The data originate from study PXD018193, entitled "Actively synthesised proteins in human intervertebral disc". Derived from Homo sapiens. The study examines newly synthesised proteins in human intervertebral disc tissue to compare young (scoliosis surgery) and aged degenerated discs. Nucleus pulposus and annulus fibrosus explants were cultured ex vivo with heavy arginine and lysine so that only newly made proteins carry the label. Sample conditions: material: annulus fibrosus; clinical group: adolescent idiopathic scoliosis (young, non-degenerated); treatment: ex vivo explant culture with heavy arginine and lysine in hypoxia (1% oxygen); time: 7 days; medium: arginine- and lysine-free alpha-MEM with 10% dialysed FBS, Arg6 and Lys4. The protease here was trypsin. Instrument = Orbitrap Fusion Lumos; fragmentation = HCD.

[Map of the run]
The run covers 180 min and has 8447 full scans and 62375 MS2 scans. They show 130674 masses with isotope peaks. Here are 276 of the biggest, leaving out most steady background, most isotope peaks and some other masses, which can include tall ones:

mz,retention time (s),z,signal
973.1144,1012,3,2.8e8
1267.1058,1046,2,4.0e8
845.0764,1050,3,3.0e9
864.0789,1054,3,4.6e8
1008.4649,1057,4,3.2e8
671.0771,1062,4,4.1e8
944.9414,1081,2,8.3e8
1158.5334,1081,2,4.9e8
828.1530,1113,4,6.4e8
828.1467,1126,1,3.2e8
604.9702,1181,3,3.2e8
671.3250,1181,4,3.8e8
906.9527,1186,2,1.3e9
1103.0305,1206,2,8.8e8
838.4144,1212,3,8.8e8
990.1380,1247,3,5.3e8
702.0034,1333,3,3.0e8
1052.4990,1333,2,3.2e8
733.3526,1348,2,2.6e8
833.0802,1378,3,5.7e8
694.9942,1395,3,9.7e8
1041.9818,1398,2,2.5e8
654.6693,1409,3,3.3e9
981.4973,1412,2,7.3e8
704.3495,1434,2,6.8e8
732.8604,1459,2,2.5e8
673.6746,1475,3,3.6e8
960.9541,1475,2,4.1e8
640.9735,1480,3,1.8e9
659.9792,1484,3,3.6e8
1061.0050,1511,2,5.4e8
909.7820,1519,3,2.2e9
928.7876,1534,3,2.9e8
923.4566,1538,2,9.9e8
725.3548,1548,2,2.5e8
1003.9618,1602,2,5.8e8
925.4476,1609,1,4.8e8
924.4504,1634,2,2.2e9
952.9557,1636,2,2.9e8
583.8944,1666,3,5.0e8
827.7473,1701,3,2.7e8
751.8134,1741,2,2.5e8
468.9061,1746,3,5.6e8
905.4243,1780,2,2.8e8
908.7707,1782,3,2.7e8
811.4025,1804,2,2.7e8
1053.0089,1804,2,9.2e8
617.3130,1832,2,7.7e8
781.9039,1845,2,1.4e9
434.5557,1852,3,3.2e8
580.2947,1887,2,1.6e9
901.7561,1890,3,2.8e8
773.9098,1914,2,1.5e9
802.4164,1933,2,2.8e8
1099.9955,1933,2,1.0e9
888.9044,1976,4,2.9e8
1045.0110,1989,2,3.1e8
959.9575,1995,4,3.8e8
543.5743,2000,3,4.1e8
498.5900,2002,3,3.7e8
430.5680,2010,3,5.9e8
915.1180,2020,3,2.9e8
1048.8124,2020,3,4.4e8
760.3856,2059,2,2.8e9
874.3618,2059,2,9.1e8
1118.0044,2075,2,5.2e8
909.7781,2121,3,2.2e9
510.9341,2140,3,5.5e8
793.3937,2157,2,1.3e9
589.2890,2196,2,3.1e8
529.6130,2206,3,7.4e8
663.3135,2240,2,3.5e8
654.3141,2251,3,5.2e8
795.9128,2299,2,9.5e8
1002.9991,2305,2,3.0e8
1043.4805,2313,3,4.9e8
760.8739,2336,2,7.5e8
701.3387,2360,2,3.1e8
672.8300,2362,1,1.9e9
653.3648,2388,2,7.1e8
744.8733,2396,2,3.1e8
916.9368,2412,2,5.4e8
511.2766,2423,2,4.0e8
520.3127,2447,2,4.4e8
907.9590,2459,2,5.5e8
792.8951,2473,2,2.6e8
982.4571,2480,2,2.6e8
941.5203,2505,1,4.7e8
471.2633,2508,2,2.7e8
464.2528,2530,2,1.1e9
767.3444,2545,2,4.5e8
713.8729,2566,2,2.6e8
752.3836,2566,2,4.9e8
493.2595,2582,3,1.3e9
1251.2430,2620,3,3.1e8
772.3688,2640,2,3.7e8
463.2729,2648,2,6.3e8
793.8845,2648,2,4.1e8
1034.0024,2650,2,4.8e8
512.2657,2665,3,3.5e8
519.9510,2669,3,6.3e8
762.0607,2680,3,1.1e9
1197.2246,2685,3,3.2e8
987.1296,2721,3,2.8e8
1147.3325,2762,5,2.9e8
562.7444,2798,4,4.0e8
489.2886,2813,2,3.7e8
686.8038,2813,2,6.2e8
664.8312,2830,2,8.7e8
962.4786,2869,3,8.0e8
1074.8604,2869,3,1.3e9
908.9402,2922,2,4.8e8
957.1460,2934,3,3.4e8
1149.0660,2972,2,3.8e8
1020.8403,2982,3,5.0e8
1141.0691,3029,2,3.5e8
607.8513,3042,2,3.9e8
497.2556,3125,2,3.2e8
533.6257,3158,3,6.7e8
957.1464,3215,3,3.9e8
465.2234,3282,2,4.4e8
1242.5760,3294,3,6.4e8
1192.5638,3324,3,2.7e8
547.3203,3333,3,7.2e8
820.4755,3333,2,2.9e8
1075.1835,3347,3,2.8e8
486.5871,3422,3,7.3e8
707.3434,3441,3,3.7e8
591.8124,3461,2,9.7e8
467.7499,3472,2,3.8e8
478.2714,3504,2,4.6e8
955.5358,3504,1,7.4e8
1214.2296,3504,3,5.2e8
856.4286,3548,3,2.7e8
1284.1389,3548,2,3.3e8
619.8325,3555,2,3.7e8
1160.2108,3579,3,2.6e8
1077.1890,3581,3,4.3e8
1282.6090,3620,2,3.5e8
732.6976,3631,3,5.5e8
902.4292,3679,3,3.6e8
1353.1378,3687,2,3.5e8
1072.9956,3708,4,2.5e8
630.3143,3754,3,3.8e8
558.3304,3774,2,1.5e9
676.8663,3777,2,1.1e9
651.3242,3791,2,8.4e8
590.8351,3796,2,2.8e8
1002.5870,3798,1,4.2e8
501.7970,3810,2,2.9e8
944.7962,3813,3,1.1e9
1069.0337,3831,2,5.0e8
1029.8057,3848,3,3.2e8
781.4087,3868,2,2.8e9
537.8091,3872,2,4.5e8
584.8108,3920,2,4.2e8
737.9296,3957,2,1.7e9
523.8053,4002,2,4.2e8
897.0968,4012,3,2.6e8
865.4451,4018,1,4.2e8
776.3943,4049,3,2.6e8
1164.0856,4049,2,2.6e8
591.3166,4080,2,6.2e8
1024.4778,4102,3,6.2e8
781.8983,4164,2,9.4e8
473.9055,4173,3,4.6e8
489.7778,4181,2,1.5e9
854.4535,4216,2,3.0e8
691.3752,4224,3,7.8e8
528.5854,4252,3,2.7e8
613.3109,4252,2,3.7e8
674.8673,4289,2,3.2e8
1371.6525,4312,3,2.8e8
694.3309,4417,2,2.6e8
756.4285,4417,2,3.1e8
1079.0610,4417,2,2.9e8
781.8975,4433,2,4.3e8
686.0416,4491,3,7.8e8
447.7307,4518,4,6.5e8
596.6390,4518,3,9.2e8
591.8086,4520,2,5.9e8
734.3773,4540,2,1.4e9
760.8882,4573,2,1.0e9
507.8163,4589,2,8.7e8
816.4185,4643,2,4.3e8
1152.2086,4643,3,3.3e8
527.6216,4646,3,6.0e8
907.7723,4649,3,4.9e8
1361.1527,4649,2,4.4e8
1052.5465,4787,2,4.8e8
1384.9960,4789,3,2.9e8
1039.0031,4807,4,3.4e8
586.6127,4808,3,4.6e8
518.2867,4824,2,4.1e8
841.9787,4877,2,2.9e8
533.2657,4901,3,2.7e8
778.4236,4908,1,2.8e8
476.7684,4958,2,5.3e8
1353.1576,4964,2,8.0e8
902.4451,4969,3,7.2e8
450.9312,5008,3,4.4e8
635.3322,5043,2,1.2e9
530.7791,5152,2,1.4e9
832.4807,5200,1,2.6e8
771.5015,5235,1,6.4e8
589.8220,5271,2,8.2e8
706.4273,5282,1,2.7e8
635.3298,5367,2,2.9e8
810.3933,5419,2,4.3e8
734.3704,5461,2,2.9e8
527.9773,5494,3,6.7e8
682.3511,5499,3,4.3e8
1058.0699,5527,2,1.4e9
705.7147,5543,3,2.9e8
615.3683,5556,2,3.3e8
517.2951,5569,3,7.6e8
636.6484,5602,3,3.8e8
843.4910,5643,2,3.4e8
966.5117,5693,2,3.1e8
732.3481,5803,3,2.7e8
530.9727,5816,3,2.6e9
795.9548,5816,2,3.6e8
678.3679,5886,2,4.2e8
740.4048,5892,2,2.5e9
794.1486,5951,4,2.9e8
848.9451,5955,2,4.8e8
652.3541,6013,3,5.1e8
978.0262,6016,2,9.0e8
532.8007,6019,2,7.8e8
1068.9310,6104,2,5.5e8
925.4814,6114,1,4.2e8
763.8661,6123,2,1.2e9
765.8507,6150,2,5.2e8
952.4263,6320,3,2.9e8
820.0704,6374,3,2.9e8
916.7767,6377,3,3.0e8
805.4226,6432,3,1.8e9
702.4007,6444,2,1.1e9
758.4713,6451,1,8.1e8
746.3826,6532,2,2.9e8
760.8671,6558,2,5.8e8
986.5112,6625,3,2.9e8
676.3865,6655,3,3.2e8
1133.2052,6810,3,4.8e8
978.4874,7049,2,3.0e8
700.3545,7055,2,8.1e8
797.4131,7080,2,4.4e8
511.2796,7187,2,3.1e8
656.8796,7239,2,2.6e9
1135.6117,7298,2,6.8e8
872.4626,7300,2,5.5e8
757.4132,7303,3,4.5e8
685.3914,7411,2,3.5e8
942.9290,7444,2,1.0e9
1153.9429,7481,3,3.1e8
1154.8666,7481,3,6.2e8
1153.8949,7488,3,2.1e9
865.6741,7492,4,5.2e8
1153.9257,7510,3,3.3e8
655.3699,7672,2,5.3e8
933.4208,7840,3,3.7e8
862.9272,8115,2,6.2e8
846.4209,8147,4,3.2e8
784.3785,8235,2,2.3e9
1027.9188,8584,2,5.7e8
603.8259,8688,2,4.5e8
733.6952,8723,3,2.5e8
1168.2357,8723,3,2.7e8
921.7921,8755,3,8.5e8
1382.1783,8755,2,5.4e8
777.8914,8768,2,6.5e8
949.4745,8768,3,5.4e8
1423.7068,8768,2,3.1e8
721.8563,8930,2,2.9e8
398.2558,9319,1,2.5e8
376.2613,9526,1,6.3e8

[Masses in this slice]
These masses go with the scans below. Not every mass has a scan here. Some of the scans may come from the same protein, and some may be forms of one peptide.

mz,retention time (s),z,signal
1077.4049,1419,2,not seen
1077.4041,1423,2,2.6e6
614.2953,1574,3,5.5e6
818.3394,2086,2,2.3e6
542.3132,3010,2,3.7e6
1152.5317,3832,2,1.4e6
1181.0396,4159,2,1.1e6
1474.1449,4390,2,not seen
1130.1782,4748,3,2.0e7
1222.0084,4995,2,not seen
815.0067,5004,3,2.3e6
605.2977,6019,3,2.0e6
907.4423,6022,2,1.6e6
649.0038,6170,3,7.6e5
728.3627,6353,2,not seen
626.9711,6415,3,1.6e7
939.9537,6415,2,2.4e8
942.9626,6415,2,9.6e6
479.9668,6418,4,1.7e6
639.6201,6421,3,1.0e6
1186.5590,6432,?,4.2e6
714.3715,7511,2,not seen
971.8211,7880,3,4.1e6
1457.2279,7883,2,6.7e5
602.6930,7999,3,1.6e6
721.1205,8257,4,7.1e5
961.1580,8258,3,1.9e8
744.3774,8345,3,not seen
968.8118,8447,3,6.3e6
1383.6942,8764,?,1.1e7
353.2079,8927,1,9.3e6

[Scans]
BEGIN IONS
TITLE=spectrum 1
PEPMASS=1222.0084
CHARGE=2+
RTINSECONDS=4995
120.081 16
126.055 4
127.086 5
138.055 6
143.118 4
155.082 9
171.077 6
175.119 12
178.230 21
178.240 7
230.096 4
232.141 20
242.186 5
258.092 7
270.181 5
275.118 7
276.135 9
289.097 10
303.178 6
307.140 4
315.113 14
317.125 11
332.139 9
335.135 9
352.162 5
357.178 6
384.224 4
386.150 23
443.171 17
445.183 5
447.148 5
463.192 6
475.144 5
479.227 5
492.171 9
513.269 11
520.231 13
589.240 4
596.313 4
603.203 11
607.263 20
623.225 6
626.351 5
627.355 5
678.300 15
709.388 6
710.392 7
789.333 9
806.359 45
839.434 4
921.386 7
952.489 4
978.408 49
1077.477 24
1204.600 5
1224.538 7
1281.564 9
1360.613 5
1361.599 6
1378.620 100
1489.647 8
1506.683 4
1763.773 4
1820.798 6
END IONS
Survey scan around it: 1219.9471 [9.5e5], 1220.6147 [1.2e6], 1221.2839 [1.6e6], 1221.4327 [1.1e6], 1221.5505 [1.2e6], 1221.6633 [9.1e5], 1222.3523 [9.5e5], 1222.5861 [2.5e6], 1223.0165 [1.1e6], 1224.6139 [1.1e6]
Hits: {"[Carbamyl]-GSFQC[Carbamidomethyl]GPC[Carbamidomethyl]QPGFVGDQASGC[Carbamidomethyl]QR": "80%"}
Ions assigned:
| m/z | ion |
|---|---|
| 120.081 | Imm-F |
| 127.086 | GP-CO internal |
| 155.082 | GP internal |
| 175.119 | y1 |
| 230.096 | PC[Carbamidomethyl]-CO internal |
| 258.092 | PC[Carbamidomethyl] internal |
| 276.135 | FQ internal |
| 289.097 | QC[Carbamidomethyl] internal |
| 303.178 | y2 |
| 307.140 | a3 |
| 315.113 | C[Carbamidomethyl]GP internal |
| 317.125 | b3-H2O |
| 335.135 | b3 |
| 386.150 | PC[Carbamidomethyl]Q internal |
| 443.171 | QC[Carbamidomethyl]GP internal |
| 445.183 | b4-H2O |
| 463.192 | b4 |
| 475.144 | C[Carbamidomethyl]GPC[Carbamidomethyl] internal |
| 520.231 | y4 |
| 607.263 | y5 |
| 623.225 | b5 |
| 678.300 | y6 |
| 789.333 | y7-NH3 |
| 806.359 | y7 |
| 921.386 | y8 |
| 978.408 | y9 |
| 1077.477 | y10 |
| 1224.538 | y11 |
| 1281.564 | y12 |
| 1360.613 | y13-H2O |
| 1361.599 | y13-NH3 |
| 1378.620 | y13 |
| 1489.647 | y14-NH3 |
| 1506.683 | y14 |
| 1763.773 | y16 |
| 1820.798 | y17 |

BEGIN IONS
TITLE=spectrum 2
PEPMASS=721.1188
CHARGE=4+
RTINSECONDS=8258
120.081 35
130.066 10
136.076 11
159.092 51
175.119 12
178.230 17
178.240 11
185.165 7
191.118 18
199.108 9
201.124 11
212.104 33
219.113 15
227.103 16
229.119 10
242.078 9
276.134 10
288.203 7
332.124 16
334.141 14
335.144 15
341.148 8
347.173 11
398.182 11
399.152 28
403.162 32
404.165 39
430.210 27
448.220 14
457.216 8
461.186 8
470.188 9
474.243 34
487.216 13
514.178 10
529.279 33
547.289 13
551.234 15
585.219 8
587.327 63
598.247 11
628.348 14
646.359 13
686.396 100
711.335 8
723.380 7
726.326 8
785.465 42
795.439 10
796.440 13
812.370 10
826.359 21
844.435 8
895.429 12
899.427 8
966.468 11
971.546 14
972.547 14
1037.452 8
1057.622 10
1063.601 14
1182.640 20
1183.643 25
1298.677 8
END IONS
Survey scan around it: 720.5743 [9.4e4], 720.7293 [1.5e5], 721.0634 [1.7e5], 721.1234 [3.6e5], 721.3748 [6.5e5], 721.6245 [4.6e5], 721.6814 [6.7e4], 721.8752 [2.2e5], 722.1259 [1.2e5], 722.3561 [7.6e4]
Hits: {"AFQTVVLDPEGDAQIDPNWVVLNQGR": "90%"}
Ions assigned:
| m/z | ion |
|---|---|
| 120.081 | Imm-F |
| 159.092 | Imm-W |
| 175.119 | y1 |
| 191.118 | a2 |
| 199.108 | PE-CO internal |
| 201.124 | TV internal |
| 212.104 | PN internal |
| 219.113 | b2 |
| 227.103 | PE internal |
| 229.119 | LD internal |
| 276.134 | FQ internal |
| 347.173 | b3 |
| 398.182 | PNW internal |
| 399.152 | DPEG internal |
| 430.210 | b4-H2O |
| 448.220 | b4 |
| 457.216 | y4-NH3 |
| 470.188 | PEGDA internal |
| 474.243 | y4 |
| 529.279 | b5-H2O |
| 547.289 | b5 |
| 587.327 | y5 |
| 598.247 | PEGDAQ internal |
| 628.348 | b6-H2O |
| 646.359 | b6 |
| 686.396 | y6 |
| 785.465 | y7 |
| 971.546 | y8 |
| 972.547 | y8 isotope |
| 1182.640 | y10 |
| 1183.643 | y10 isotope |

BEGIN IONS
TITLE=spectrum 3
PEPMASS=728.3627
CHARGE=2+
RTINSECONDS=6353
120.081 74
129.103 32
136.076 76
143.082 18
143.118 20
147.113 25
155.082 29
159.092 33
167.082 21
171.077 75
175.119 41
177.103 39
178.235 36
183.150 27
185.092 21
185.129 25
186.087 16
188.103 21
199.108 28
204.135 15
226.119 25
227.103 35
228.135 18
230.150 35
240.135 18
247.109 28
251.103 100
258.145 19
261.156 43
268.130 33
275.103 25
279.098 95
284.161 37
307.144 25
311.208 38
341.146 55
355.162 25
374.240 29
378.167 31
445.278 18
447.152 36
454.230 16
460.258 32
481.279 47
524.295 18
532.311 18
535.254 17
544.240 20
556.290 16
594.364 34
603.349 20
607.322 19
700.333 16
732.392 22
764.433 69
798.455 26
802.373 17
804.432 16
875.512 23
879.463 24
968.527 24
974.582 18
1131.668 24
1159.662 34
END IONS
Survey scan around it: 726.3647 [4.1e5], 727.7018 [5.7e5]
Hits: no confident match

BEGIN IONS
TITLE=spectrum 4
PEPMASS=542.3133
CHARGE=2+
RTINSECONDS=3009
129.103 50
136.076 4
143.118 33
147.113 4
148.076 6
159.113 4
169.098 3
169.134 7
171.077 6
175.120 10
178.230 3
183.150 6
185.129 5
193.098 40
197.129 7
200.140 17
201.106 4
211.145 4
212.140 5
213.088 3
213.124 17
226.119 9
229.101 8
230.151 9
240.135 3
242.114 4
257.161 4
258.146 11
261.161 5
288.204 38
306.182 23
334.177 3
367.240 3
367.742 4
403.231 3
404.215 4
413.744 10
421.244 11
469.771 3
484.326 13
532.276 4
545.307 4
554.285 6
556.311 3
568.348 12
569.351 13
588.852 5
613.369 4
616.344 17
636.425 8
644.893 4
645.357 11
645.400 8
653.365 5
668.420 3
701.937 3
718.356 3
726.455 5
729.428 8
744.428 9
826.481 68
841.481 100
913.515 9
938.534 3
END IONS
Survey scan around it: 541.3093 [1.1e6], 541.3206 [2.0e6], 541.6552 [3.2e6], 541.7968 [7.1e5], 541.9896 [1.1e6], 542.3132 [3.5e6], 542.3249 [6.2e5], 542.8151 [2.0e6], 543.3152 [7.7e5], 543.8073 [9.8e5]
Hits: {"[Carbamidomethyl]-LSPLAQELR": "85%"}
Ions assigned:
| m/z | ion |
|---|---|
| 143.118 | a1 |
| 175.120 | y1 |
| 230.151 | a2 |
| 240.135 | b2-H2O |
| 258.146 | b2 |
| 288.204 | y2 |
| 413.744 | y7^2 |
| 545.307 | y4 |
| 616.344 | y5 |
| 729.428 | y6 |
| 826.481 | y7 |
| 913.515 | y8 |

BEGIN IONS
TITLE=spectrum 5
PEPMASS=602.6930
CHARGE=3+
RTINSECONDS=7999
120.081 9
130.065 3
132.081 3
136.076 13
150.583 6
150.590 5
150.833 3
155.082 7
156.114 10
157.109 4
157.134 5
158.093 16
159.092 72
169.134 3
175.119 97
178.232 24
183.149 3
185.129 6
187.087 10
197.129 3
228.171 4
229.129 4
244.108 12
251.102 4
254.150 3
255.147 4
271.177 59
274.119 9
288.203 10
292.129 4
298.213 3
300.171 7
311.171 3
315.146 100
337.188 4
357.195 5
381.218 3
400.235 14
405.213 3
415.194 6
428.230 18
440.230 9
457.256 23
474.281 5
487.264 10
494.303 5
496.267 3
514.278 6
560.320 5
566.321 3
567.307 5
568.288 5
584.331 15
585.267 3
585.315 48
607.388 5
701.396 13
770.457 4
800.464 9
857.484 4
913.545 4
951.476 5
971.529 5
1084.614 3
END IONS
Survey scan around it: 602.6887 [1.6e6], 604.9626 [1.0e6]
Hits: {"ALLVEPVINSYLLAER[Label:13C(6)]": "85%"}
Ions assigned:
| m/z | ion |
|---|---|
| 136.076 | Imm-Y |
| 157.134 | a2 |
| 185.129 | b2 |
| 298.213 | b3 |
| 381.218 | y3 |
| 494.303 | y4 |
| 607.388 | y5 |
| 770.457 | y6 |
| 857.484 | y7 |
| 971.529 | y8 |
| 1084.614 | y9 |

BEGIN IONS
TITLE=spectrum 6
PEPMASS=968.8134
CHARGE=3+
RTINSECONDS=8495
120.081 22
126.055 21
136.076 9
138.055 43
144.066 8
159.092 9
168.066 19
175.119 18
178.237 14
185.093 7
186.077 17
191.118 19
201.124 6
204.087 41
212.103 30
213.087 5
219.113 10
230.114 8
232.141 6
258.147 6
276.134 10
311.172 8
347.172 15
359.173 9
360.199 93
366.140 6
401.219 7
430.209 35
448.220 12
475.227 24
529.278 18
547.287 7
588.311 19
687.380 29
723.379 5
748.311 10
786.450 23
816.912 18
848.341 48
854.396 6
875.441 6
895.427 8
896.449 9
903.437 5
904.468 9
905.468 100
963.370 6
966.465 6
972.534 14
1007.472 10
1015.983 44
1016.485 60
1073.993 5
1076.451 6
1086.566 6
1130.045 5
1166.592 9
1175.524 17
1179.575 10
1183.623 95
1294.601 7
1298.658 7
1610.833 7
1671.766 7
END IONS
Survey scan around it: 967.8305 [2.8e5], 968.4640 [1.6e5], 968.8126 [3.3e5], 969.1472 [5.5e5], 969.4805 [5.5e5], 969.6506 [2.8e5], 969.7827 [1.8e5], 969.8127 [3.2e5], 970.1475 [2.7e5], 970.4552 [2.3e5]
Hits: {"RELFIEEIQAGSQGQAGASDSPSARSGR": "20%", "AFQEFIR[Label:13C(6)]STPYSAYDPETYTGHWK[Label:2H(4)]": "10%"}
Another sequence also explains some of the peaks.
Ions assigned for the leading candidate:
| m/z | ion |
|---|---|
| 120.081 | Imm-F |
| 175.119 | y1 |
| 191.118 | b3-H2O^2 |
| 232.141 | y2 |
| 529.278 | b4-NH3 |

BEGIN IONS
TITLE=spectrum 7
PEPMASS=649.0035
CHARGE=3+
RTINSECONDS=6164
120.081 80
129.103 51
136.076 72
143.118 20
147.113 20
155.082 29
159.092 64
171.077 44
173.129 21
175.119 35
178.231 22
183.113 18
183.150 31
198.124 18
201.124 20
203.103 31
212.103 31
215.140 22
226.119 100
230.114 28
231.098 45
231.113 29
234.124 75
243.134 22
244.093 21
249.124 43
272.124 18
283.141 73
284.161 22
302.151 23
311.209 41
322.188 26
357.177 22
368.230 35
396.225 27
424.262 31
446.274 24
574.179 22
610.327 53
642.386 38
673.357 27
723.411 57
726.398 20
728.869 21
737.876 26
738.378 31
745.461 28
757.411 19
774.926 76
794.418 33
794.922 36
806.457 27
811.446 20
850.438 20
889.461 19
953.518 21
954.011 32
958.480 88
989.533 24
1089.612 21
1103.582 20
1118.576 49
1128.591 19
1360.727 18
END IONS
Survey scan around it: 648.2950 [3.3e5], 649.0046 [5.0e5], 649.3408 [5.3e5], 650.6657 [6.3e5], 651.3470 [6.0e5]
Hits: {"AGTQIENIEEDFR[Label:13C(6)]DGLK[Label:2H(4)]": "90%"}
Ions assigned:
| m/z | ion |
|---|---|
| 120.081 | Imm-F |
| 212.103 | b3-H2O |
| 230.114 | b3 |
| 673.357 | y11^2 |
| 728.869 | y12-H2O^2 |
| 737.876 | y12^2 |
| 738.378 | y12^2 isotope |
| 745.461 | y6 |
| 794.418 | y13^2 |
| 794.922 | y13^2 isotope |
| 989.533 | y8 |
| 1118.576 | y9 |

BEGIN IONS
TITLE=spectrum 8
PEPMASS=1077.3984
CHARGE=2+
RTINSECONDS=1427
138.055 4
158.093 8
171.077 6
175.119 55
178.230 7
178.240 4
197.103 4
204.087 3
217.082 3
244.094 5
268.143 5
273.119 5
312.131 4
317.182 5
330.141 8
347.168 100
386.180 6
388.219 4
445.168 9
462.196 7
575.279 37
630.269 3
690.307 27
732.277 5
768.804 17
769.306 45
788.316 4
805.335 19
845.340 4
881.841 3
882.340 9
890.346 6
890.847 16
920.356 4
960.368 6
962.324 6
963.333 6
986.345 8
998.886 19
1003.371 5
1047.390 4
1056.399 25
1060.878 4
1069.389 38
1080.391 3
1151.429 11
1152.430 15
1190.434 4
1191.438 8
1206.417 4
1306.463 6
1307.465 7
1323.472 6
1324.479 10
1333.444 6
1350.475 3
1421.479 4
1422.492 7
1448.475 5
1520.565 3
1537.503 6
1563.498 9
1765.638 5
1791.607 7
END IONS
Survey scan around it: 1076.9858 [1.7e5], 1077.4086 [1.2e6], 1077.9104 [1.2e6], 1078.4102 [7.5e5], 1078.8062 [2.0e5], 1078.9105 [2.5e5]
Hits: {"[Carbamyl]-DTDQDGRGDAC[Carbamidomethyl]DDDIDGDR": "75%"}
Ions assigned:
| m/z | ion |
|---|---|
| 158.093 | y1-NH3 |
| 175.119 | y1 |
| 217.082 | TD internal |
| 244.094 | DQ internal |
| 273.119 | y2-NH3 |
| 330.141 | y3-NH3 |
| 347.168 | y3 |
| 386.180 | DGRG internal |
| 445.168 | y4-NH3 |
| 462.196 | y4 |
| 575.279 | y5 |
| 690.307 | y6 |
| 768.804 | y14^2 |
| 805.335 | y7 |
| 881.841 | y16-NH3^2 |
| 890.346 | y16^2 |
| 920.356 | y8 |
| 986.345 | b9-NH3 |
| 1003.371 | b9 |
| 1056.399 | b10-H2O |
| 1080.391 | y9 |
| 1151.429 | y10 |
| 1152.430 | y10 isotope |
| 1323.472 | y12 |
| 1324.479 | y12 isotope |

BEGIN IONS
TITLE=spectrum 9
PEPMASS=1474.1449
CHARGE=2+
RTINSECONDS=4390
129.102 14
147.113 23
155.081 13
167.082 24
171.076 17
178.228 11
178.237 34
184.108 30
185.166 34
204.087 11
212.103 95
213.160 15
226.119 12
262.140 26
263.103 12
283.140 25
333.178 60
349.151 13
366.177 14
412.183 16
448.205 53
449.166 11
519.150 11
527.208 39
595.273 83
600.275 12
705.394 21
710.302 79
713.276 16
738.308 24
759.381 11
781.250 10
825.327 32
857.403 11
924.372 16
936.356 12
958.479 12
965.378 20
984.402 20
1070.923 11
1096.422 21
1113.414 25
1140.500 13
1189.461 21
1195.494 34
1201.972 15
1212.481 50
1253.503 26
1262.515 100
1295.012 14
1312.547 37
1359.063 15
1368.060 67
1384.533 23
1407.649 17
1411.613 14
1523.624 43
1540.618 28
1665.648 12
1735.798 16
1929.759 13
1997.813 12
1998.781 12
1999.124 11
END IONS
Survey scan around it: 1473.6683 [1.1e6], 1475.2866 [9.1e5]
Hits: {"LVPNPGQEDADRDGVGDVC[Carbamidomethyl]QDDFDADK": "99%"}
Ions assigned:
| m/z | ion |
|---|---|
| 129.102 | y1-H2O |
| 147.113 | y1 |
| 155.081 | PG internal |
| 184.108 | PN-CO internal |
| 185.166 | a2 |
| 212.103 | PN internal |
| 213.160 | b2 |
| 262.140 | y2 |
| 263.103 | DF internal |
| 283.140 | PGQ internal |
| 333.178 | y3 |
| 366.177 | PNPG internal |
| 412.183 | PGQE internal |
| 448.205 | y4 |
| 449.166 | DFDA internal |
| 519.150 | C[Carbamidomethyl]QDD internal |
| 527.208 | PGQED internal |
| 595.273 | y5 |
| 710.302 | y6 |
| 825.327 | y7 |
| 936.356 | y8-NH3 |
| 1113.414 | y9 |
| 1212.481 | y10 |
| 1253.503 | y23-H2O^2 |
| 1262.515 | y23^2 |
| 1359.063 | y25-H2O^2 |
| 1368.060 | y25^2 |
| 1384.533 | y12 |
| 1407.649 | b13 |
| 1540.618 | y14 |
| 1735.798 | b17 |
| 1997.813 | y18 |

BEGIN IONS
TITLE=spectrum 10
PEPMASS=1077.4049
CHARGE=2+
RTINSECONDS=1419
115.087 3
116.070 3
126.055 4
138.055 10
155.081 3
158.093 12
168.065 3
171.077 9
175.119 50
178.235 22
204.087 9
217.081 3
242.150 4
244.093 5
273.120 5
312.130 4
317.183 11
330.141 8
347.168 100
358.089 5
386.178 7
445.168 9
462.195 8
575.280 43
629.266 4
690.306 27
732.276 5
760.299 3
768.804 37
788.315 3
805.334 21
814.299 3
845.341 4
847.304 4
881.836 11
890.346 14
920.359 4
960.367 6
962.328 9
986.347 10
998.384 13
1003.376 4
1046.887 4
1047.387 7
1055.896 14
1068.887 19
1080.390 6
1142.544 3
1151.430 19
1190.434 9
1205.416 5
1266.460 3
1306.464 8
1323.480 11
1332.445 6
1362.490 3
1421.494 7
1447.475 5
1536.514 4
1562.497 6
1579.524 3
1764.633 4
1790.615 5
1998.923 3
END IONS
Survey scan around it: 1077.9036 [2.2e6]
Hits: {"[Carbamyl]-DTDQDGRGDAC[Carbamidomethyl]DDDIDGDR": "90%"}
Ions assigned:
| m/z | ion |
|---|---|
| 158.093 | y1-NH3 |
| 175.119 | y1 |
| 217.081 | TD internal |
| 244.093 | DQ internal |
| 273.120 | y2-NH3 |
| 330.141 | y3-NH3 |
| 347.168 | y3 |
| 386.178 | DGRG internal |
| 445.168 | y4-NH3 |
| 462.195 | y4 |
| 575.280 | y5 |
| 690.306 | y6 |
| 768.804 | y14^2 |
| 805.334 | y7 |
| 814.299 | b7-NH3 |
| 881.836 | y16-NH3^2 |
| 890.346 | y16^2 |
| 920.359 | y8 |
| 986.347 | b9-NH3 |
| 998.384 | y18^2 |
| 1003.376 | b9 |
| 1068.887 | prec-NH3^2 |
| 1080.390 | y9 |
| 1151.430 | y10 |
| 1266.460 | y11 |
| 1323.480 | y12 |
| 1332.445 | b12-NH3 |
| 1447.475 | b13-NH3 |
| 1562.497 | b14-NH3 |
| 1579.524 | b14 |
| 1790.615 | b16-NH3 |

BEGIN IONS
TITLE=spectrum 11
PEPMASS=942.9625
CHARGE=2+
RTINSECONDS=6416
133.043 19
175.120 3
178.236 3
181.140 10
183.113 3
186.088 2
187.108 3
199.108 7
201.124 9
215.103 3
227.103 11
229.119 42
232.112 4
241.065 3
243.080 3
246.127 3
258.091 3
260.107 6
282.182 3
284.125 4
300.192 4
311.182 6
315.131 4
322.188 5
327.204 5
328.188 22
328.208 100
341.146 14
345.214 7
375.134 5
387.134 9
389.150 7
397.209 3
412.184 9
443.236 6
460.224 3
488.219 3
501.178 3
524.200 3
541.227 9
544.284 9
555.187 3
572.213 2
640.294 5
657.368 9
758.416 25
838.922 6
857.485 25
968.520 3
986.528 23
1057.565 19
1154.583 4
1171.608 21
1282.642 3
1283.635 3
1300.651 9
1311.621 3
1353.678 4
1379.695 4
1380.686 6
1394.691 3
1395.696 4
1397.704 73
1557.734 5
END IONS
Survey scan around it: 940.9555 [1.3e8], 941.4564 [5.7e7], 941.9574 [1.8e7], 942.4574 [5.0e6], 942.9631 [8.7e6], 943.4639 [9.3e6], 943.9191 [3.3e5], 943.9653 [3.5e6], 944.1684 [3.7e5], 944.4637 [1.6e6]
Hits: {"IDVC[Carbamidomethyl]PENAEVTLTDFR[Label:13C(6)]": "99%"}
Ions assigned:
| m/z | ion |
|---|---|
| 133.043 | Imm-C(cam) |
| 181.140 | y1 |
| 186.088 | NA internal |
| 187.108 | DV-CO internal |
| 199.108 | PE-CO internal |
| 201.124 | a2 |
| 215.103 | DV internal |
| 227.103 | PE internal |
| 229.119 | b2 |
| 232.112 | VC[Carbamidomethyl]-CO internal |
| 258.091 | C[Carbamidomethyl]P internal |
| 260.107 | VC[Carbamidomethyl] internal |
| 300.192 | a3 |
| 311.182 | y2-NH3 |
| 315.131 | ENA internal |
| 328.188 | b3 |
| 328.208 | y2 |
| 341.146 | PEN internal |
| 375.134 | DVC[Carbamidomethyl] internal |
| 387.134 | C[Carbamidomethyl]PE internal |
| 412.184 | PENA internal |
| 443.236 | y3 |
| 460.224 | a4 |
| 488.219 | b4 |
| 501.178 | C[Carbamidomethyl]PEN internal |
| 541.227 | PENAE internal |
| 544.284 | y4 |
| 640.294 | PENAEV internal |
| 657.368 | y5 |
| 758.416 | y6 |
| 857.485 | y7 |
| 968.520 | y8-H2O |
| 986.528 | y8 |
| 1057.565 | y9 |
| 1154.583 | y10-NH3 |
| 1171.608 | y10 |
| 1282.642 | y11-H2O |
| 1283.635 | y11-NH3 |
| 1300.651 | y11 |
| 1379.695 | y12-H2O |
| 1380.686 | y12-NH3 |
| 1397.704 | y12 |

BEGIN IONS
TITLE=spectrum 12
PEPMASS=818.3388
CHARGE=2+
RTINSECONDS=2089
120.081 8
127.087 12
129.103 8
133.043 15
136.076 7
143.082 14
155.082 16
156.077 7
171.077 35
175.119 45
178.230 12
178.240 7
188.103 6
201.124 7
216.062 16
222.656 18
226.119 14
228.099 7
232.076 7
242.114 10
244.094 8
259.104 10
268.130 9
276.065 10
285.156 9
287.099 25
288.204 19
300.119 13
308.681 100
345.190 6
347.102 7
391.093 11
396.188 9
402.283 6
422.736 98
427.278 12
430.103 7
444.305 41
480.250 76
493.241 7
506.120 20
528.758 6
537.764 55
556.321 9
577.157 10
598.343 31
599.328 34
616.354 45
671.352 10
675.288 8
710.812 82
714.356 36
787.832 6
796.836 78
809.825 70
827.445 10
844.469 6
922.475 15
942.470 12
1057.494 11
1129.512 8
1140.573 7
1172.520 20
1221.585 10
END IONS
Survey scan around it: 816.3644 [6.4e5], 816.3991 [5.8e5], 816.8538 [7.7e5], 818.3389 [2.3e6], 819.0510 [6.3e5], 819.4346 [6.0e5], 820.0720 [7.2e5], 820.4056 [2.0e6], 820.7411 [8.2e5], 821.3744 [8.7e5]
Hits: {"[Carbamyl]-GDAC[Carbamidomethyl]DDDIDGDRIR": "85%"}
Ions assigned:
| m/z | ion |
|---|---|
| 133.043 | Imm-C(cam) |
| 175.119 | y1 |
| 216.062 | b2 |
| 232.076 | AC[Carbamidomethyl] internal |
| 259.104 | a3 |
| 276.065 | C[Carbamidomethyl]D internal |
| 287.099 | b3 |
| 288.204 | y2 |
| 347.102 | DAC[Carbamidomethyl] internal |
| 391.093 | C[Carbamidomethyl]DD internal |
| 422.736 | y7^2 |
| 427.278 | y3-NH3 |
| 444.305 | y3 |
| 480.250 | y8^2 |
| 506.120 | C[Carbamidomethyl]DDD internal |
| 528.758 | y9-H2O^2 |
| 537.764 | y9^2 |
| 598.343 | y5-H2O |
| 599.328 | y5-NH3 |
| 616.354 | y5 |
| 675.288 | y11^2 |
| 710.812 | y12^2 |
| 714.356 | y6-NH3 |
| 809.825 | prec-NH3^2 |
| 827.445 | y7-NH3 |
| 844.469 | y7 |
| 942.470 | y8-NH3 |
| 1057.494 | y9-NH3 |
| 1172.520 | y10-NH3 |

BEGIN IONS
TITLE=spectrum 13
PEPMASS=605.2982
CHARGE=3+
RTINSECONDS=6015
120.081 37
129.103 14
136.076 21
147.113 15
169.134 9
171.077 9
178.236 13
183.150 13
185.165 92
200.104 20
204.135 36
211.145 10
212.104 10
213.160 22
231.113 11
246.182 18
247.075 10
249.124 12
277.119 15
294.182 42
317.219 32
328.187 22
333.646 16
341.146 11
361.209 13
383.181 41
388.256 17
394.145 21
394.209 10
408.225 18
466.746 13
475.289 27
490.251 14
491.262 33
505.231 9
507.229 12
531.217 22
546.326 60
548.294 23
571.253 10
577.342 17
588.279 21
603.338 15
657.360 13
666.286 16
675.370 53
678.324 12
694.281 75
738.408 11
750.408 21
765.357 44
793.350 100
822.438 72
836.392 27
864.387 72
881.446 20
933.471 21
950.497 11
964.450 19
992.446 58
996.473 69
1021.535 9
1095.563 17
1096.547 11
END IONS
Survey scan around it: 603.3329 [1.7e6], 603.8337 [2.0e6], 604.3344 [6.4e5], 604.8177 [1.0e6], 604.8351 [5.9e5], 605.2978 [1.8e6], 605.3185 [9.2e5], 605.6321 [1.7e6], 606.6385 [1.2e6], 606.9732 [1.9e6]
Hits: {"DSGRDYVAQFEASALGK": "99%"}
Ions assigned:
| m/z | ion |
|---|---|
| 120.081 | Imm-F |
| 129.103 | y1-H2O |
| 136.076 | Imm-Y |
| 147.113 | y1 |
| 200.104 | AQ internal |
| 204.135 | y2 |
| 249.124 | FE-CO internal |
| 277.119 | FE internal |
| 317.219 | y3 |
| 388.256 | y4 |
| 466.746 | y9-H2O^2 |
| 475.289 | y5 |
| 531.217 | b5 |
| 546.326 | y6 |
| 657.360 | y7-H2O |
| 666.286 | a6 |
| 675.370 | y7 |
| 694.281 | b6 |
| 765.357 | a7 |
| 793.350 | b7 |
| 822.438 | y8 |
| 836.392 | a8 |
| 864.387 | b8 |
| 933.471 | y9-NH3 |
| 950.497 | y9 |
| 964.450 | a9 |
| 992.446 | b9 |
| 1021.535 | y10 |

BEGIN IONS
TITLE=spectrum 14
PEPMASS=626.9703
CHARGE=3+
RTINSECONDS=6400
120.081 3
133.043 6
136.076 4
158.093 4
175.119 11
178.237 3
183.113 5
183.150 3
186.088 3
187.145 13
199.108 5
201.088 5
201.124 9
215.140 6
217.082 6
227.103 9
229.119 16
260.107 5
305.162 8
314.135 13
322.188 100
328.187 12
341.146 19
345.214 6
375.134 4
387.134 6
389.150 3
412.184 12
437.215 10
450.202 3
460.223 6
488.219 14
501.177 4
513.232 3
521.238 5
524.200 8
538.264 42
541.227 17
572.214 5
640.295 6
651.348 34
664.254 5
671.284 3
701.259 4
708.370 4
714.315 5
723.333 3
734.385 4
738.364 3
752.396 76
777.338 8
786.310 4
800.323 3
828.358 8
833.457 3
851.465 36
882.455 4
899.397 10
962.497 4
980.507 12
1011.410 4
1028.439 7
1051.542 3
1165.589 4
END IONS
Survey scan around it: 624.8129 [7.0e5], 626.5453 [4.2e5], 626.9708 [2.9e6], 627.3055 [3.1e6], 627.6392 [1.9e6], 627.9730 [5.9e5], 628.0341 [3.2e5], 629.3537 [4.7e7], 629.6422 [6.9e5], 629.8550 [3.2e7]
Against scan 11, the neutral mass is about 6.02 Da lighter. Shared peaks include that scan's b2, b3 and b4. Moved by the same mass: scan 11's y1 to 175.119, y2 to 322.188, y3 to 437.215, y4 to 538.264, y5 to 651.348.
Hits: {"IDVC[Carbamidomethyl]PENAEVTLTDFR": "99%"}
Ions assigned:
| m/z | ion |
|---|---|
| 120.081 | Imm-F |
| 133.043 | Imm-C(cam) |
| 158.093 | y1-NH3 |
| 175.119 | y1 |
| 186.088 | NA internal |
| 187.145 | TL-CO internal |
| 199.108 | PE-CO internal |
| 201.088 | AE internal |
| 201.124 | a2 |
| 215.140 | TL internal |
| 217.082 | TD internal |
| 227.103 | PE internal |
| 229.119 | b2 |
| 260.107 | VC[Carbamidomethyl] internal |
| 305.162 | y2-NH3 |
| 322.188 | y2 |
| 328.187 | b3 |
| 341.146 | PEN internal |
| 375.134 | DVC[Carbamidomethyl] internal |
| 387.134 | C[Carbamidomethyl]PE internal |
| 412.184 | PENA internal |
| 437.215 | y3 |
| 460.223 | a4 |
| 488.219 | b4 |
| 501.177 | C[Carbamidomethyl]PEN internal |
| 521.238 | y4-NH3 |
| 538.264 | y4 |
| 541.227 | PENAE internal |
| 640.295 | PENAEV internal |
| 651.348 | y5 |
| 714.315 | b6 |
| 734.385 | y6-H2O |
| 752.396 | y6 |
| 828.358 | b7 |
| 833.457 | y7-H2O |
| 851.465 | y7 |
| 899.397 | b8 |
| 962.497 | y8-H2O |
| 980.507 | y8 |
| 1011.410 | b9-NH3 |
| 1028.439 | b9 |
| 1051.542 | y9 |
| 1165.589 | y10 |

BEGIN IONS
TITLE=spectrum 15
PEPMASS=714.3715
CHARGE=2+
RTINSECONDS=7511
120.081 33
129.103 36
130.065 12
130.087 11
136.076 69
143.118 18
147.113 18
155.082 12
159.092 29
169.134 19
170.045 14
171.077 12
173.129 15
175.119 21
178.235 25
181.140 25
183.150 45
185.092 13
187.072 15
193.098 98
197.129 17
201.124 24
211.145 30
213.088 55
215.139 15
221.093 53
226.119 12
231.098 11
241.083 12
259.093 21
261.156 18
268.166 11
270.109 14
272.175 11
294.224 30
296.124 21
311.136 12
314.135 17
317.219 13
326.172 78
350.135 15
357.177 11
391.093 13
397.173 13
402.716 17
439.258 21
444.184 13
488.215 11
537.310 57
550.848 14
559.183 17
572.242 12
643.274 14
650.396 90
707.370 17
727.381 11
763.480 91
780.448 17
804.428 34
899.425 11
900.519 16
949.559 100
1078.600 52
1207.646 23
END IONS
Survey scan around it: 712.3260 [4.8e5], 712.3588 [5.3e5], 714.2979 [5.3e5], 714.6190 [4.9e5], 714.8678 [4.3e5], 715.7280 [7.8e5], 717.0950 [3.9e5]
Hits: {"GYEEWLLNEIR[Label:13C(6)]": "99%"}
Ions assigned:
| m/z | ion |
|---|---|
| 136.076 | Imm-Y |
| 159.092 | Imm-W |
| 181.140 | y1 |
| 193.098 | a2 |
| 221.093 | b2 |
| 231.098 | EE-CO internal |
| 241.083 | EE-H2O internal |
| 259.093 | EE internal |
| 294.224 | y2 |
| 350.135 | b3 |
| 357.177 | LNE internal |
| 537.310 | y4 |
| 650.396 | y5 |
| 763.480 | y6 |
| 949.559 | y7 |
| 1078.600 | y8 |
| 1207.646 | y9 |

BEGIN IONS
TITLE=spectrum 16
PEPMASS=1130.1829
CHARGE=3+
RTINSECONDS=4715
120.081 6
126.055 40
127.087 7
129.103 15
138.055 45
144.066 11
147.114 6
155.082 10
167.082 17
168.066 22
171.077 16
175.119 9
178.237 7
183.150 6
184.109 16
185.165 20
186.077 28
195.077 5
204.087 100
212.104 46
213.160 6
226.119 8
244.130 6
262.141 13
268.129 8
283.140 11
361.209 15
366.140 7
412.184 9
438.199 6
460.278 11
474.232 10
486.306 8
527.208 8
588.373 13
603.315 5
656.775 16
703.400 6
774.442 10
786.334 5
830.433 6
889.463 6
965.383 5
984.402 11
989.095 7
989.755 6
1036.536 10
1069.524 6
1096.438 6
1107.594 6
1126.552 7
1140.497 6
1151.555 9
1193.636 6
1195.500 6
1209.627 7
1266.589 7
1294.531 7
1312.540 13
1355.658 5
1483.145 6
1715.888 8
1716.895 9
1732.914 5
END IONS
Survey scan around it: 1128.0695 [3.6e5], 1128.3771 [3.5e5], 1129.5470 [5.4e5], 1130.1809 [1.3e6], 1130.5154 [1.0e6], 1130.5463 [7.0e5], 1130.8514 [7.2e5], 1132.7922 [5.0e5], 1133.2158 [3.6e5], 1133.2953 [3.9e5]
Compared with scan 9, the neutral mass is about 441.25 Da heavier. Recurring here: that scan's b2, y1 and y2. Moved by the same mass: that scan's y3 to 774.442 (y7 here), y4 to 889.463 (y8 here), y5 to 1036.536 (y9 here), y6 to 1151.555 (y10 here), y7 to 1266.589 (y11 here).
Hits: {"LVPNPGQEDADRDGVGDVC[Carbamidomethyl]QDDFDADKVVDK": "90%"}
Ions assigned:
| m/z | ion |
|---|---|
| 120.081 | Imm-F |
| 129.103 | y1-H2O |
| 147.114 | y1 |
| 185.165 | a2 |
| 213.160 | b2 |
| 244.130 | y2-H2O |
| 262.141 | y2 |
| 361.209 | y3 |
| 460.278 | y4 |
| 588.373 | y5 |
| 703.400 | y6 |
| 774.442 | y7 |
| 889.463 | y8 |
| 1036.536 | y9 |
| 1151.555 | y10 |
| 1266.589 | y11 |
| 1483.145 | y27^2 |

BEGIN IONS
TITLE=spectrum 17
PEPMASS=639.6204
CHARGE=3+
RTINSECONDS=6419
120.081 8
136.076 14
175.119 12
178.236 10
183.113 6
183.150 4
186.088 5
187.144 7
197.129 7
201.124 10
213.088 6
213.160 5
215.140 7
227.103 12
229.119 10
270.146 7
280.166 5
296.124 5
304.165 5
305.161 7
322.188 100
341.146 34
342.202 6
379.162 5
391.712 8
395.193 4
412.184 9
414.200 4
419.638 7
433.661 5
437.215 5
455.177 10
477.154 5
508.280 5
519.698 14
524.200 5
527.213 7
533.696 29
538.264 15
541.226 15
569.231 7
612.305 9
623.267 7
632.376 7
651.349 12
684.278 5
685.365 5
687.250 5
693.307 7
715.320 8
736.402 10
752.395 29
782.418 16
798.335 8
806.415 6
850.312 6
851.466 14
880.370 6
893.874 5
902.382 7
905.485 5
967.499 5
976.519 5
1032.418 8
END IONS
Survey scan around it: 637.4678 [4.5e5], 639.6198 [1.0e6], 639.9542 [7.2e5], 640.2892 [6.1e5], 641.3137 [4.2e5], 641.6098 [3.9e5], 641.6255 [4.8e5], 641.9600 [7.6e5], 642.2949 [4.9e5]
Compared with scan 14, the neutral mass is about 37.95 Da heavier. Shared peaks include that scan's b2, y1, y2, y3, y4, y5, y6 and y7.
Hits: {"IDVC[Carbamidomethyl]PENAEVTLTDFR + a calcium ion in place of two protons (+37.947 Da) (site open)": "90%"}
Ions assigned:
| m/z | ion |
|---|---|
| 120.081 | Imm-F |
| 175.119 | y1 |
| 201.124 | a2 |
| 229.119 | b2 |
| 305.161 | y2-NH3 |
| 322.188 | y2 |
| 414.200 | NAEV internal |
| 437.215 | y3 |
| 538.264 | y4 |
| 651.349 | y5 |
| 715.320 | y12^2 |
| 752.395 | y6 |
| 851.466 | y7 |
| 893.874 | y15-NH3^2 |
| 902.382 | y15^2 |

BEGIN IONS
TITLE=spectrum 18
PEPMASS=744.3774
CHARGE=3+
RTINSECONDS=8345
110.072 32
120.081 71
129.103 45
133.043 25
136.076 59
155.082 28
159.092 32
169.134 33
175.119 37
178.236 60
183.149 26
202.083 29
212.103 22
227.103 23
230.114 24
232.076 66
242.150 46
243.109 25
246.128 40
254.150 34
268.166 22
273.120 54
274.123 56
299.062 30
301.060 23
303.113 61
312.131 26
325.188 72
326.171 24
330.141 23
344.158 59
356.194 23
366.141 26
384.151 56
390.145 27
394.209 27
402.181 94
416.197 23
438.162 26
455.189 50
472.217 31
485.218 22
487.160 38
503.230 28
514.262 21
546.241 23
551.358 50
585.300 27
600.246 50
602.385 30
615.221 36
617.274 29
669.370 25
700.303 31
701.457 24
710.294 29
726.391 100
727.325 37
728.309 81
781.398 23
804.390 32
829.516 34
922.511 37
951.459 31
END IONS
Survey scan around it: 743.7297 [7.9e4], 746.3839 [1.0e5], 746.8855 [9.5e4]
Hits: unassigned

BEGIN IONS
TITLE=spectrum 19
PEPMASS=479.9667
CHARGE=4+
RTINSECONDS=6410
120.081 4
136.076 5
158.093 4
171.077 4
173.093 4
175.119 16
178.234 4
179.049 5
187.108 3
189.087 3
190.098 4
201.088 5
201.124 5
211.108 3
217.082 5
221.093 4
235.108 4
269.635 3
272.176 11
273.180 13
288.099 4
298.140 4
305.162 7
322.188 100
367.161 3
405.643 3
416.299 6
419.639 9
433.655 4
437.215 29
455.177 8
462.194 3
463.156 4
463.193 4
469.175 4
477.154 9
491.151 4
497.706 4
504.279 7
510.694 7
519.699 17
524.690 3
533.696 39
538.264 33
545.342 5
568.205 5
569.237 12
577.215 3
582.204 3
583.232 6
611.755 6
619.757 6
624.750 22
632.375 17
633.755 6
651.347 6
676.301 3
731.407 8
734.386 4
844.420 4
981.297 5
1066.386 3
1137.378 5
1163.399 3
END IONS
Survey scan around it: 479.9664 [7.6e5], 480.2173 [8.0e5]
Hits: {"IDVC[Carbamidomethyl]PENAEVTLTDFR with a calcium ion in place of two protons (+37.947 Da); the site is not settled": "40%"}
Ions assigned:
| m/z | ion |
|---|---|
| 120.081 | Imm-F |
| 158.093 | y1-NH3 |
| 175.119 | y1 |
| 201.124 | a2 |
| 211.108 | b2-H2O |
| 269.635 | y4^2 |
| 305.162 | y2-NH3 |
| 322.188 | y2 |
| 437.215 | y3 |
| 538.264 | y4 |
| 651.347 | y5 |
| 734.386 | y6-H2O |
| 1066.386 | b9 |

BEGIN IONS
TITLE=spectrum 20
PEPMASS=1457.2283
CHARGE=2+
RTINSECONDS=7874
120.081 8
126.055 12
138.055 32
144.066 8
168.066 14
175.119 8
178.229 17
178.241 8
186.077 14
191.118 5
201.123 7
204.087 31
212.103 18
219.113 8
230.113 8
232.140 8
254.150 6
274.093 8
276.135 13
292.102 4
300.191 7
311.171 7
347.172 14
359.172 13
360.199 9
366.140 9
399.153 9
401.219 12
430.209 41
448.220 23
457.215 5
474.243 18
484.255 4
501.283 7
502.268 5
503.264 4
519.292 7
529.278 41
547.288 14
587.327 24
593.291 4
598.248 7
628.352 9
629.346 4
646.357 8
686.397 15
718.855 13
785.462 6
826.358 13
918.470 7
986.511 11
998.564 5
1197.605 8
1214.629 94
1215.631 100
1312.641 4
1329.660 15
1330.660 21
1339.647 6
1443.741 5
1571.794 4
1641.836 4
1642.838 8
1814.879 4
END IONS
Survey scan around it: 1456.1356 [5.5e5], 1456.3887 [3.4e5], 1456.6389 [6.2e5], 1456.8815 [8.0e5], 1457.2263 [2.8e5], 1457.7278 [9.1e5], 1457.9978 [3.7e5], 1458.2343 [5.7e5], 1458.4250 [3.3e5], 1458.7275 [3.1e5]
Against scan 2, the neutral mass is about 32.00 Da heavier. The peaks in common include scan 2's b4, b5, b6, y1, y4, y5, y6 and y7. Shifted by that mass: that scan's y10 to 1214.629.
Hits: {"AFQTVVLDPEGDAQIDPNW[Dioxidation]VVLNQGR": "90%"}
Ions assigned:
| m/z | ion |
|---|---|
| 120.081 | Imm-F |
| 175.119 | y1 |
| 191.118 | a2 |
| 201.123 | TV internal |
| 212.103 | PN internal |
| 219.113 | b2 |
| 230.113 | QT internal |
| 232.140 | y2 |
| 276.135 | FQ internal |
| 300.191 | TVV internal |
| 347.172 | b3 |
| 360.199 | y3 |
| 399.153 | DPEG internal |
| 430.209 | b4-H2O |
| 448.220 | b4 |
| 457.215 | y4-NH3 |
| 474.243 | y4 |
| 519.292 | a5 |
| 529.278 | b5-H2O |
| 547.288 | b5 |
| 587.327 | y5 |
| 598.248 | PEGDAQ internal |
| 628.352 | b6-H2O |
| 646.357 | b6 |
| 686.397 | y6 |
| 785.462 | y7 |
| 986.511 | y8-NH3 |
| 1197.605 | y10-NH3 |
| 1214.629 | y10 |
| 1215.631 | y10 isotope |
| 1312.641 | y11-NH3 |
| 1329.660 | y11 |
| 1330.660 | y11 isotope |
| 1339.647 | y24-NH3^2 |
| 1641.836 | y14 |
| 1642.838 | y14 isotope |

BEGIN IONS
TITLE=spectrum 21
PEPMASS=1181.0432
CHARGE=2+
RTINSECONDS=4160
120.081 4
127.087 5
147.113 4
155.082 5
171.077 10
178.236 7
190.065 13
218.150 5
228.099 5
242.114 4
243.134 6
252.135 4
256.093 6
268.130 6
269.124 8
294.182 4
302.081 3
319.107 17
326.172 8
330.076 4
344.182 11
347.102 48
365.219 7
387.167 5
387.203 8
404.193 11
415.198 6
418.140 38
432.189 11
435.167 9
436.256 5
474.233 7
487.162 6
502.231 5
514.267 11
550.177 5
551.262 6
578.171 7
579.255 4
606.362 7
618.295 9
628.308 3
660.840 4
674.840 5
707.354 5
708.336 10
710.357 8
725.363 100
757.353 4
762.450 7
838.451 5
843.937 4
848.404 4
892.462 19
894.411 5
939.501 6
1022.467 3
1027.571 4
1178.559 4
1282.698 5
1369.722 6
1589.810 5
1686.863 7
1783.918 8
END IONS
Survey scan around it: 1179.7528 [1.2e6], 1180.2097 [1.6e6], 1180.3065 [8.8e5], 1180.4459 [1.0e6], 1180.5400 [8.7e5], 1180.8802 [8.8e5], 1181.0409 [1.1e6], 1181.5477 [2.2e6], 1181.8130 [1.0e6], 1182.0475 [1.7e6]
Hits: {"[Carbamidomethyl]-C[Carbamidomethyl]EAC[Carbamidomethyl]PPGYSGPTHQGVGLAFAK": "70%"}
Ions assigned:
| m/z | ion |
|---|---|
| 120.081 | Imm-F |
| 147.113 | y1 |
| 190.065 | a1 |
| 218.150 | y2 |
| 242.114 | SGP internal |
| 252.135 | PPG internal |
| 319.107 | a2 |
| 347.102 | b2 |
| 365.219 | y3 |
| 415.198 | PPGY internal |
| 418.140 | b3 |
| 436.256 | y4 |
| 502.231 | PPGYS internal |
| 550.177 | a4 |
| 578.171 | b4 |
| 606.362 | y6 |
| 762.450 | y8 |
| 843.937 | y17^2 |
| 892.462 | y18^2 |
| 1027.571 | y10 |
| 1282.698 | y13 |
| 1369.722 | y14 |
| 1589.810 | y16 |
| 1686.863 | y17 |
| 1783.918 | y18 |

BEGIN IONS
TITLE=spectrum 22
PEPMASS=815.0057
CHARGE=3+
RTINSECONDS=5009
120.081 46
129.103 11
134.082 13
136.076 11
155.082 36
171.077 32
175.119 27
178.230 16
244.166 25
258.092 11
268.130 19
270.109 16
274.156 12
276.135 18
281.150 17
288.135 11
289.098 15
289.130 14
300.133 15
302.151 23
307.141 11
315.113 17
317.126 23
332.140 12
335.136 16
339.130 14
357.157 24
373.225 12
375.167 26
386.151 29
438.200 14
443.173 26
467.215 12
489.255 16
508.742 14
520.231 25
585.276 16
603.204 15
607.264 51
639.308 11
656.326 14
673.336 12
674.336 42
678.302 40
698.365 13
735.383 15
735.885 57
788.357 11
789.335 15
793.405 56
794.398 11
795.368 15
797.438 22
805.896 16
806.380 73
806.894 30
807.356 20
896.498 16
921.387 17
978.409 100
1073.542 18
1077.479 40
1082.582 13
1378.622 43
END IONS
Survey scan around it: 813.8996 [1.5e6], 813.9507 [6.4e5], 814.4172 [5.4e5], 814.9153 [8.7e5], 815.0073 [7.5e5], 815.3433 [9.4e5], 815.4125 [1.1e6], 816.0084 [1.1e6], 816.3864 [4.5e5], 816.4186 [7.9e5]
Hits: {"[Carbamyl]-GSFQC[Carbamidomethyl]GPC[Carbamidomethyl]QPGFVGDQASGC[Carbamidomethyl]QR": "35%"}
Ions assigned:
| m/z | ion |
|---|---|
| 120.081 | Imm-F |
| 175.119 | y1 |
| 302.151 | PGF internal |
| 307.141 | a3 |
| 315.113 | C[Carbamidomethyl]GP internal |
| 317.126 | b3-H2O |
| 335.136 | b3 |
| 386.151 | PC[Carbamidomethyl]Q internal |
| 443.173 | QC[Carbamidomethyl]GP internal |
| 520.231 | y4 |
| 607.264 | y5 |
| 678.302 | y6 |
| 788.357 | y7-H2O |
| 789.335 | y7-NH3 |
| 921.387 | y8 |
| 978.409 | y9 |
| 1077.479 | y10 |
| 1378.622 | y13 |

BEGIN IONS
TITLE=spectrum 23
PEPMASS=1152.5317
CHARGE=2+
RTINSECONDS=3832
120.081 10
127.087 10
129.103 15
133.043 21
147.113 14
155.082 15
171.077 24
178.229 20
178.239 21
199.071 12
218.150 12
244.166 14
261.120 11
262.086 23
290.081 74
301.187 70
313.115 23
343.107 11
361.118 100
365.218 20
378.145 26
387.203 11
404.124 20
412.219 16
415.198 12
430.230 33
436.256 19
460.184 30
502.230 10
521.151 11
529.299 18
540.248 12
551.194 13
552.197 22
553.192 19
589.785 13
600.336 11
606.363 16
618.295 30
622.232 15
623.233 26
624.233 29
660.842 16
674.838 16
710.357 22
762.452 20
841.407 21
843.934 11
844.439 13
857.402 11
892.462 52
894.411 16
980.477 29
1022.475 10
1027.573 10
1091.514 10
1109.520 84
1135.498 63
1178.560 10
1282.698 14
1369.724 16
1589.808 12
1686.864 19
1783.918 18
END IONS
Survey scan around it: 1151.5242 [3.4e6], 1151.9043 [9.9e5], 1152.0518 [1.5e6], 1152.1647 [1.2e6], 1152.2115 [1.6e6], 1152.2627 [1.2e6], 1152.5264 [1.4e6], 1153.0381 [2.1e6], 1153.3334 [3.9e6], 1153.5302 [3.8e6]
Hits: {"C[Carbamidomethyl]EAC[Carbamidomethyl]PPGYSGPTHQGVGLAFAK": "99%"}
Ions assigned:
| m/z | ion |
|---|---|
| 120.081 | Imm-F |
| 129.103 | y1-H2O |
| 133.043 | a1 |
| 147.113 | y1 |
| 218.150 | y2 |
| 262.086 | a2 |
| 290.081 | b2 |
| 343.107 | b3-H2O |
| 361.118 | b3 |
| 365.218 | y3 |
| 415.198 | PPGY internal |
| 436.256 | y4 |
| 502.230 | PPGYS internal |
| 521.151 | b4 |
| 606.363 | y6 |
| 762.452 | y8 |
| 843.934 | y17^2 |
| 844.439 | y17^2 isotope |
| 892.462 | y18^2 |
| 1027.573 | y10 |
| 1282.698 | y13 |
| 1369.724 | y14 |
| 1589.808 | y16 |
| 1686.864 | y17 |
| 1783.918 | y18 |

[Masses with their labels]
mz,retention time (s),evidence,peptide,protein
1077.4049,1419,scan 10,[Carbamyl]-DTDQDGRGDAC[Carbamidomethyl]DDDIDGDR,COMP
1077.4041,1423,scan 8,[Carbamyl]-DTDQDGRGDAC[Carbamidomethyl]DDDIDGDR (uncertain),"COMP, if the peptide is right"
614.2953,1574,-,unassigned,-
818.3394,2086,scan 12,[Carbamyl]-GDAC[Carbamidomethyl]DDDIDGDRIR,COMP
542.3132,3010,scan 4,[Carbamidomethyl]-LSPLAQELR,"APOA1 of Bos taurus, a contaminant"
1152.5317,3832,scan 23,C[Carbamidomethyl]EAC[Carbamidomethyl]PPGYSGPTHQGVGLAFAK,COMP
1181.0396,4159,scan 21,[Carbamidomethyl]-C[Carbamidomethyl]EAC[Carbamidomethyl]PPGYSGPTHQGVGLAFAK (uncertain),"COMP, if the peptide is right"
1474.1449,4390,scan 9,LVPNPGQEDADRDGVGDVC[Carbamidomethyl]QDDFDADK,COMP
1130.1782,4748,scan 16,LVPNPGQEDADRDGVGDVC[Carbamidomethyl]QDDFDADKVVDK,COMP
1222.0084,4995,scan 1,[Carbamyl]-GSFQC[Carbamidomethyl]GPC[Carbamidomethyl]QPGFVGDQASGC[Carbamidomethyl]QR (uncertain),"COMP, if the peptide is right"
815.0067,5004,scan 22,[Carbamyl]-GSFQC[Carbamidomethyl]GPC[Carbamidomethyl]QPGFVGDQASGC[Carbamidomethyl]QR (only a guess),"COMP, if the peptide is right"
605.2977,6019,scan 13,DSGRDYVAQFEASALGK,"APOA1 of Bos taurus, a contaminant"
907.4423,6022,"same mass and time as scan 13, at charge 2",DSGRDYVAQFEASALGK,"APOA1 of Bos taurus, a contaminant"
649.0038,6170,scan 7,AGTQIENIEEDFR[Label:13C(6)]DGLK[Label:2H(4)],ACTN1
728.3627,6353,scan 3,unassigned,-
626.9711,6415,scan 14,IDVC[Carbamidomethyl]PENAEVTLTDFR,COMP (or a close relative)
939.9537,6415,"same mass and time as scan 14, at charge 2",IDVC[Carbamidomethyl]PENAEVTLTDFR,COMP (or a close relative)
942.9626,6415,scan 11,IDVC[Carbamidomethyl]PENAEVTLTDFR[Label:13C(6)],COMP (or a close relative)
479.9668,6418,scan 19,"IDVC[Carbamidomethyl]PENAEVTLTDFR plus a calcium ion in place of two protons (+37.947 Da), site not determined (only a guess)","COMP (or a close relative), if the peptide is right"
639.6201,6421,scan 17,"IDVC[Carbamidomethyl]PENAEVTLTDFR plus a calcium ion in place of two protons (+37.947 Da), site not determined",COMP (or a close relative)
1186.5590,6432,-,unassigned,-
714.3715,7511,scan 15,GYEEWLLNEIR[Label:13C(6)],ACTN1 (or a close relative)
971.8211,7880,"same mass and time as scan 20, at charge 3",AFQTVVLDPEGDAQIDPNW[Dioxidation]VVLNQGR,COMP
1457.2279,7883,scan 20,AFQTVVLDPEGDAQIDPNW[Dioxidation]VVLNQGR,COMP
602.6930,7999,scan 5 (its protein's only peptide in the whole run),ALLVEPVINSYLLAER[Label:13C(6)],TGM2 (rests on one peptide)
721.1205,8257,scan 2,AFQTVVLDPEGDAQIDPNWVVLNQGR,COMP
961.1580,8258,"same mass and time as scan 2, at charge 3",AFQTVVLDPEGDAQIDPNWVVLNQGR,COMP
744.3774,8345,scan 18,unassigned,-
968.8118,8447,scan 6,RELFIEEIQAGSQGQAGASDSPSARSGR (only a guess),-
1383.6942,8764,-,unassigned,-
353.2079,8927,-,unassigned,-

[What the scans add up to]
- Scans 2, 9, 10, 11, 12, 14, 16, 17, 20 and 23: 7 peptides of Cartilage oligomeric matrix protein (COMP, P49747). These scans cover residues 151-172, 361-381 and 486-558 of its 757 residues. 1 of the peptides could also come from a close relative. Scans 1, 8, 19, 21 and 22 may belong here too.
- Scans 4 and 13: 2 peptides of Apolipoprotein A-I (APOA1, P15497, Bos taurus), a common contaminant. These scans cover residues 47-63 and 164-172 of its 265 residues.
- Scans 7 and 15: 2 peptides of Alpha-actinin-1 (ACTN1, P12814). These scans cover residues 48-64 and 377-387 of its 892 residues. 1 of the peptides could also come from a close relative.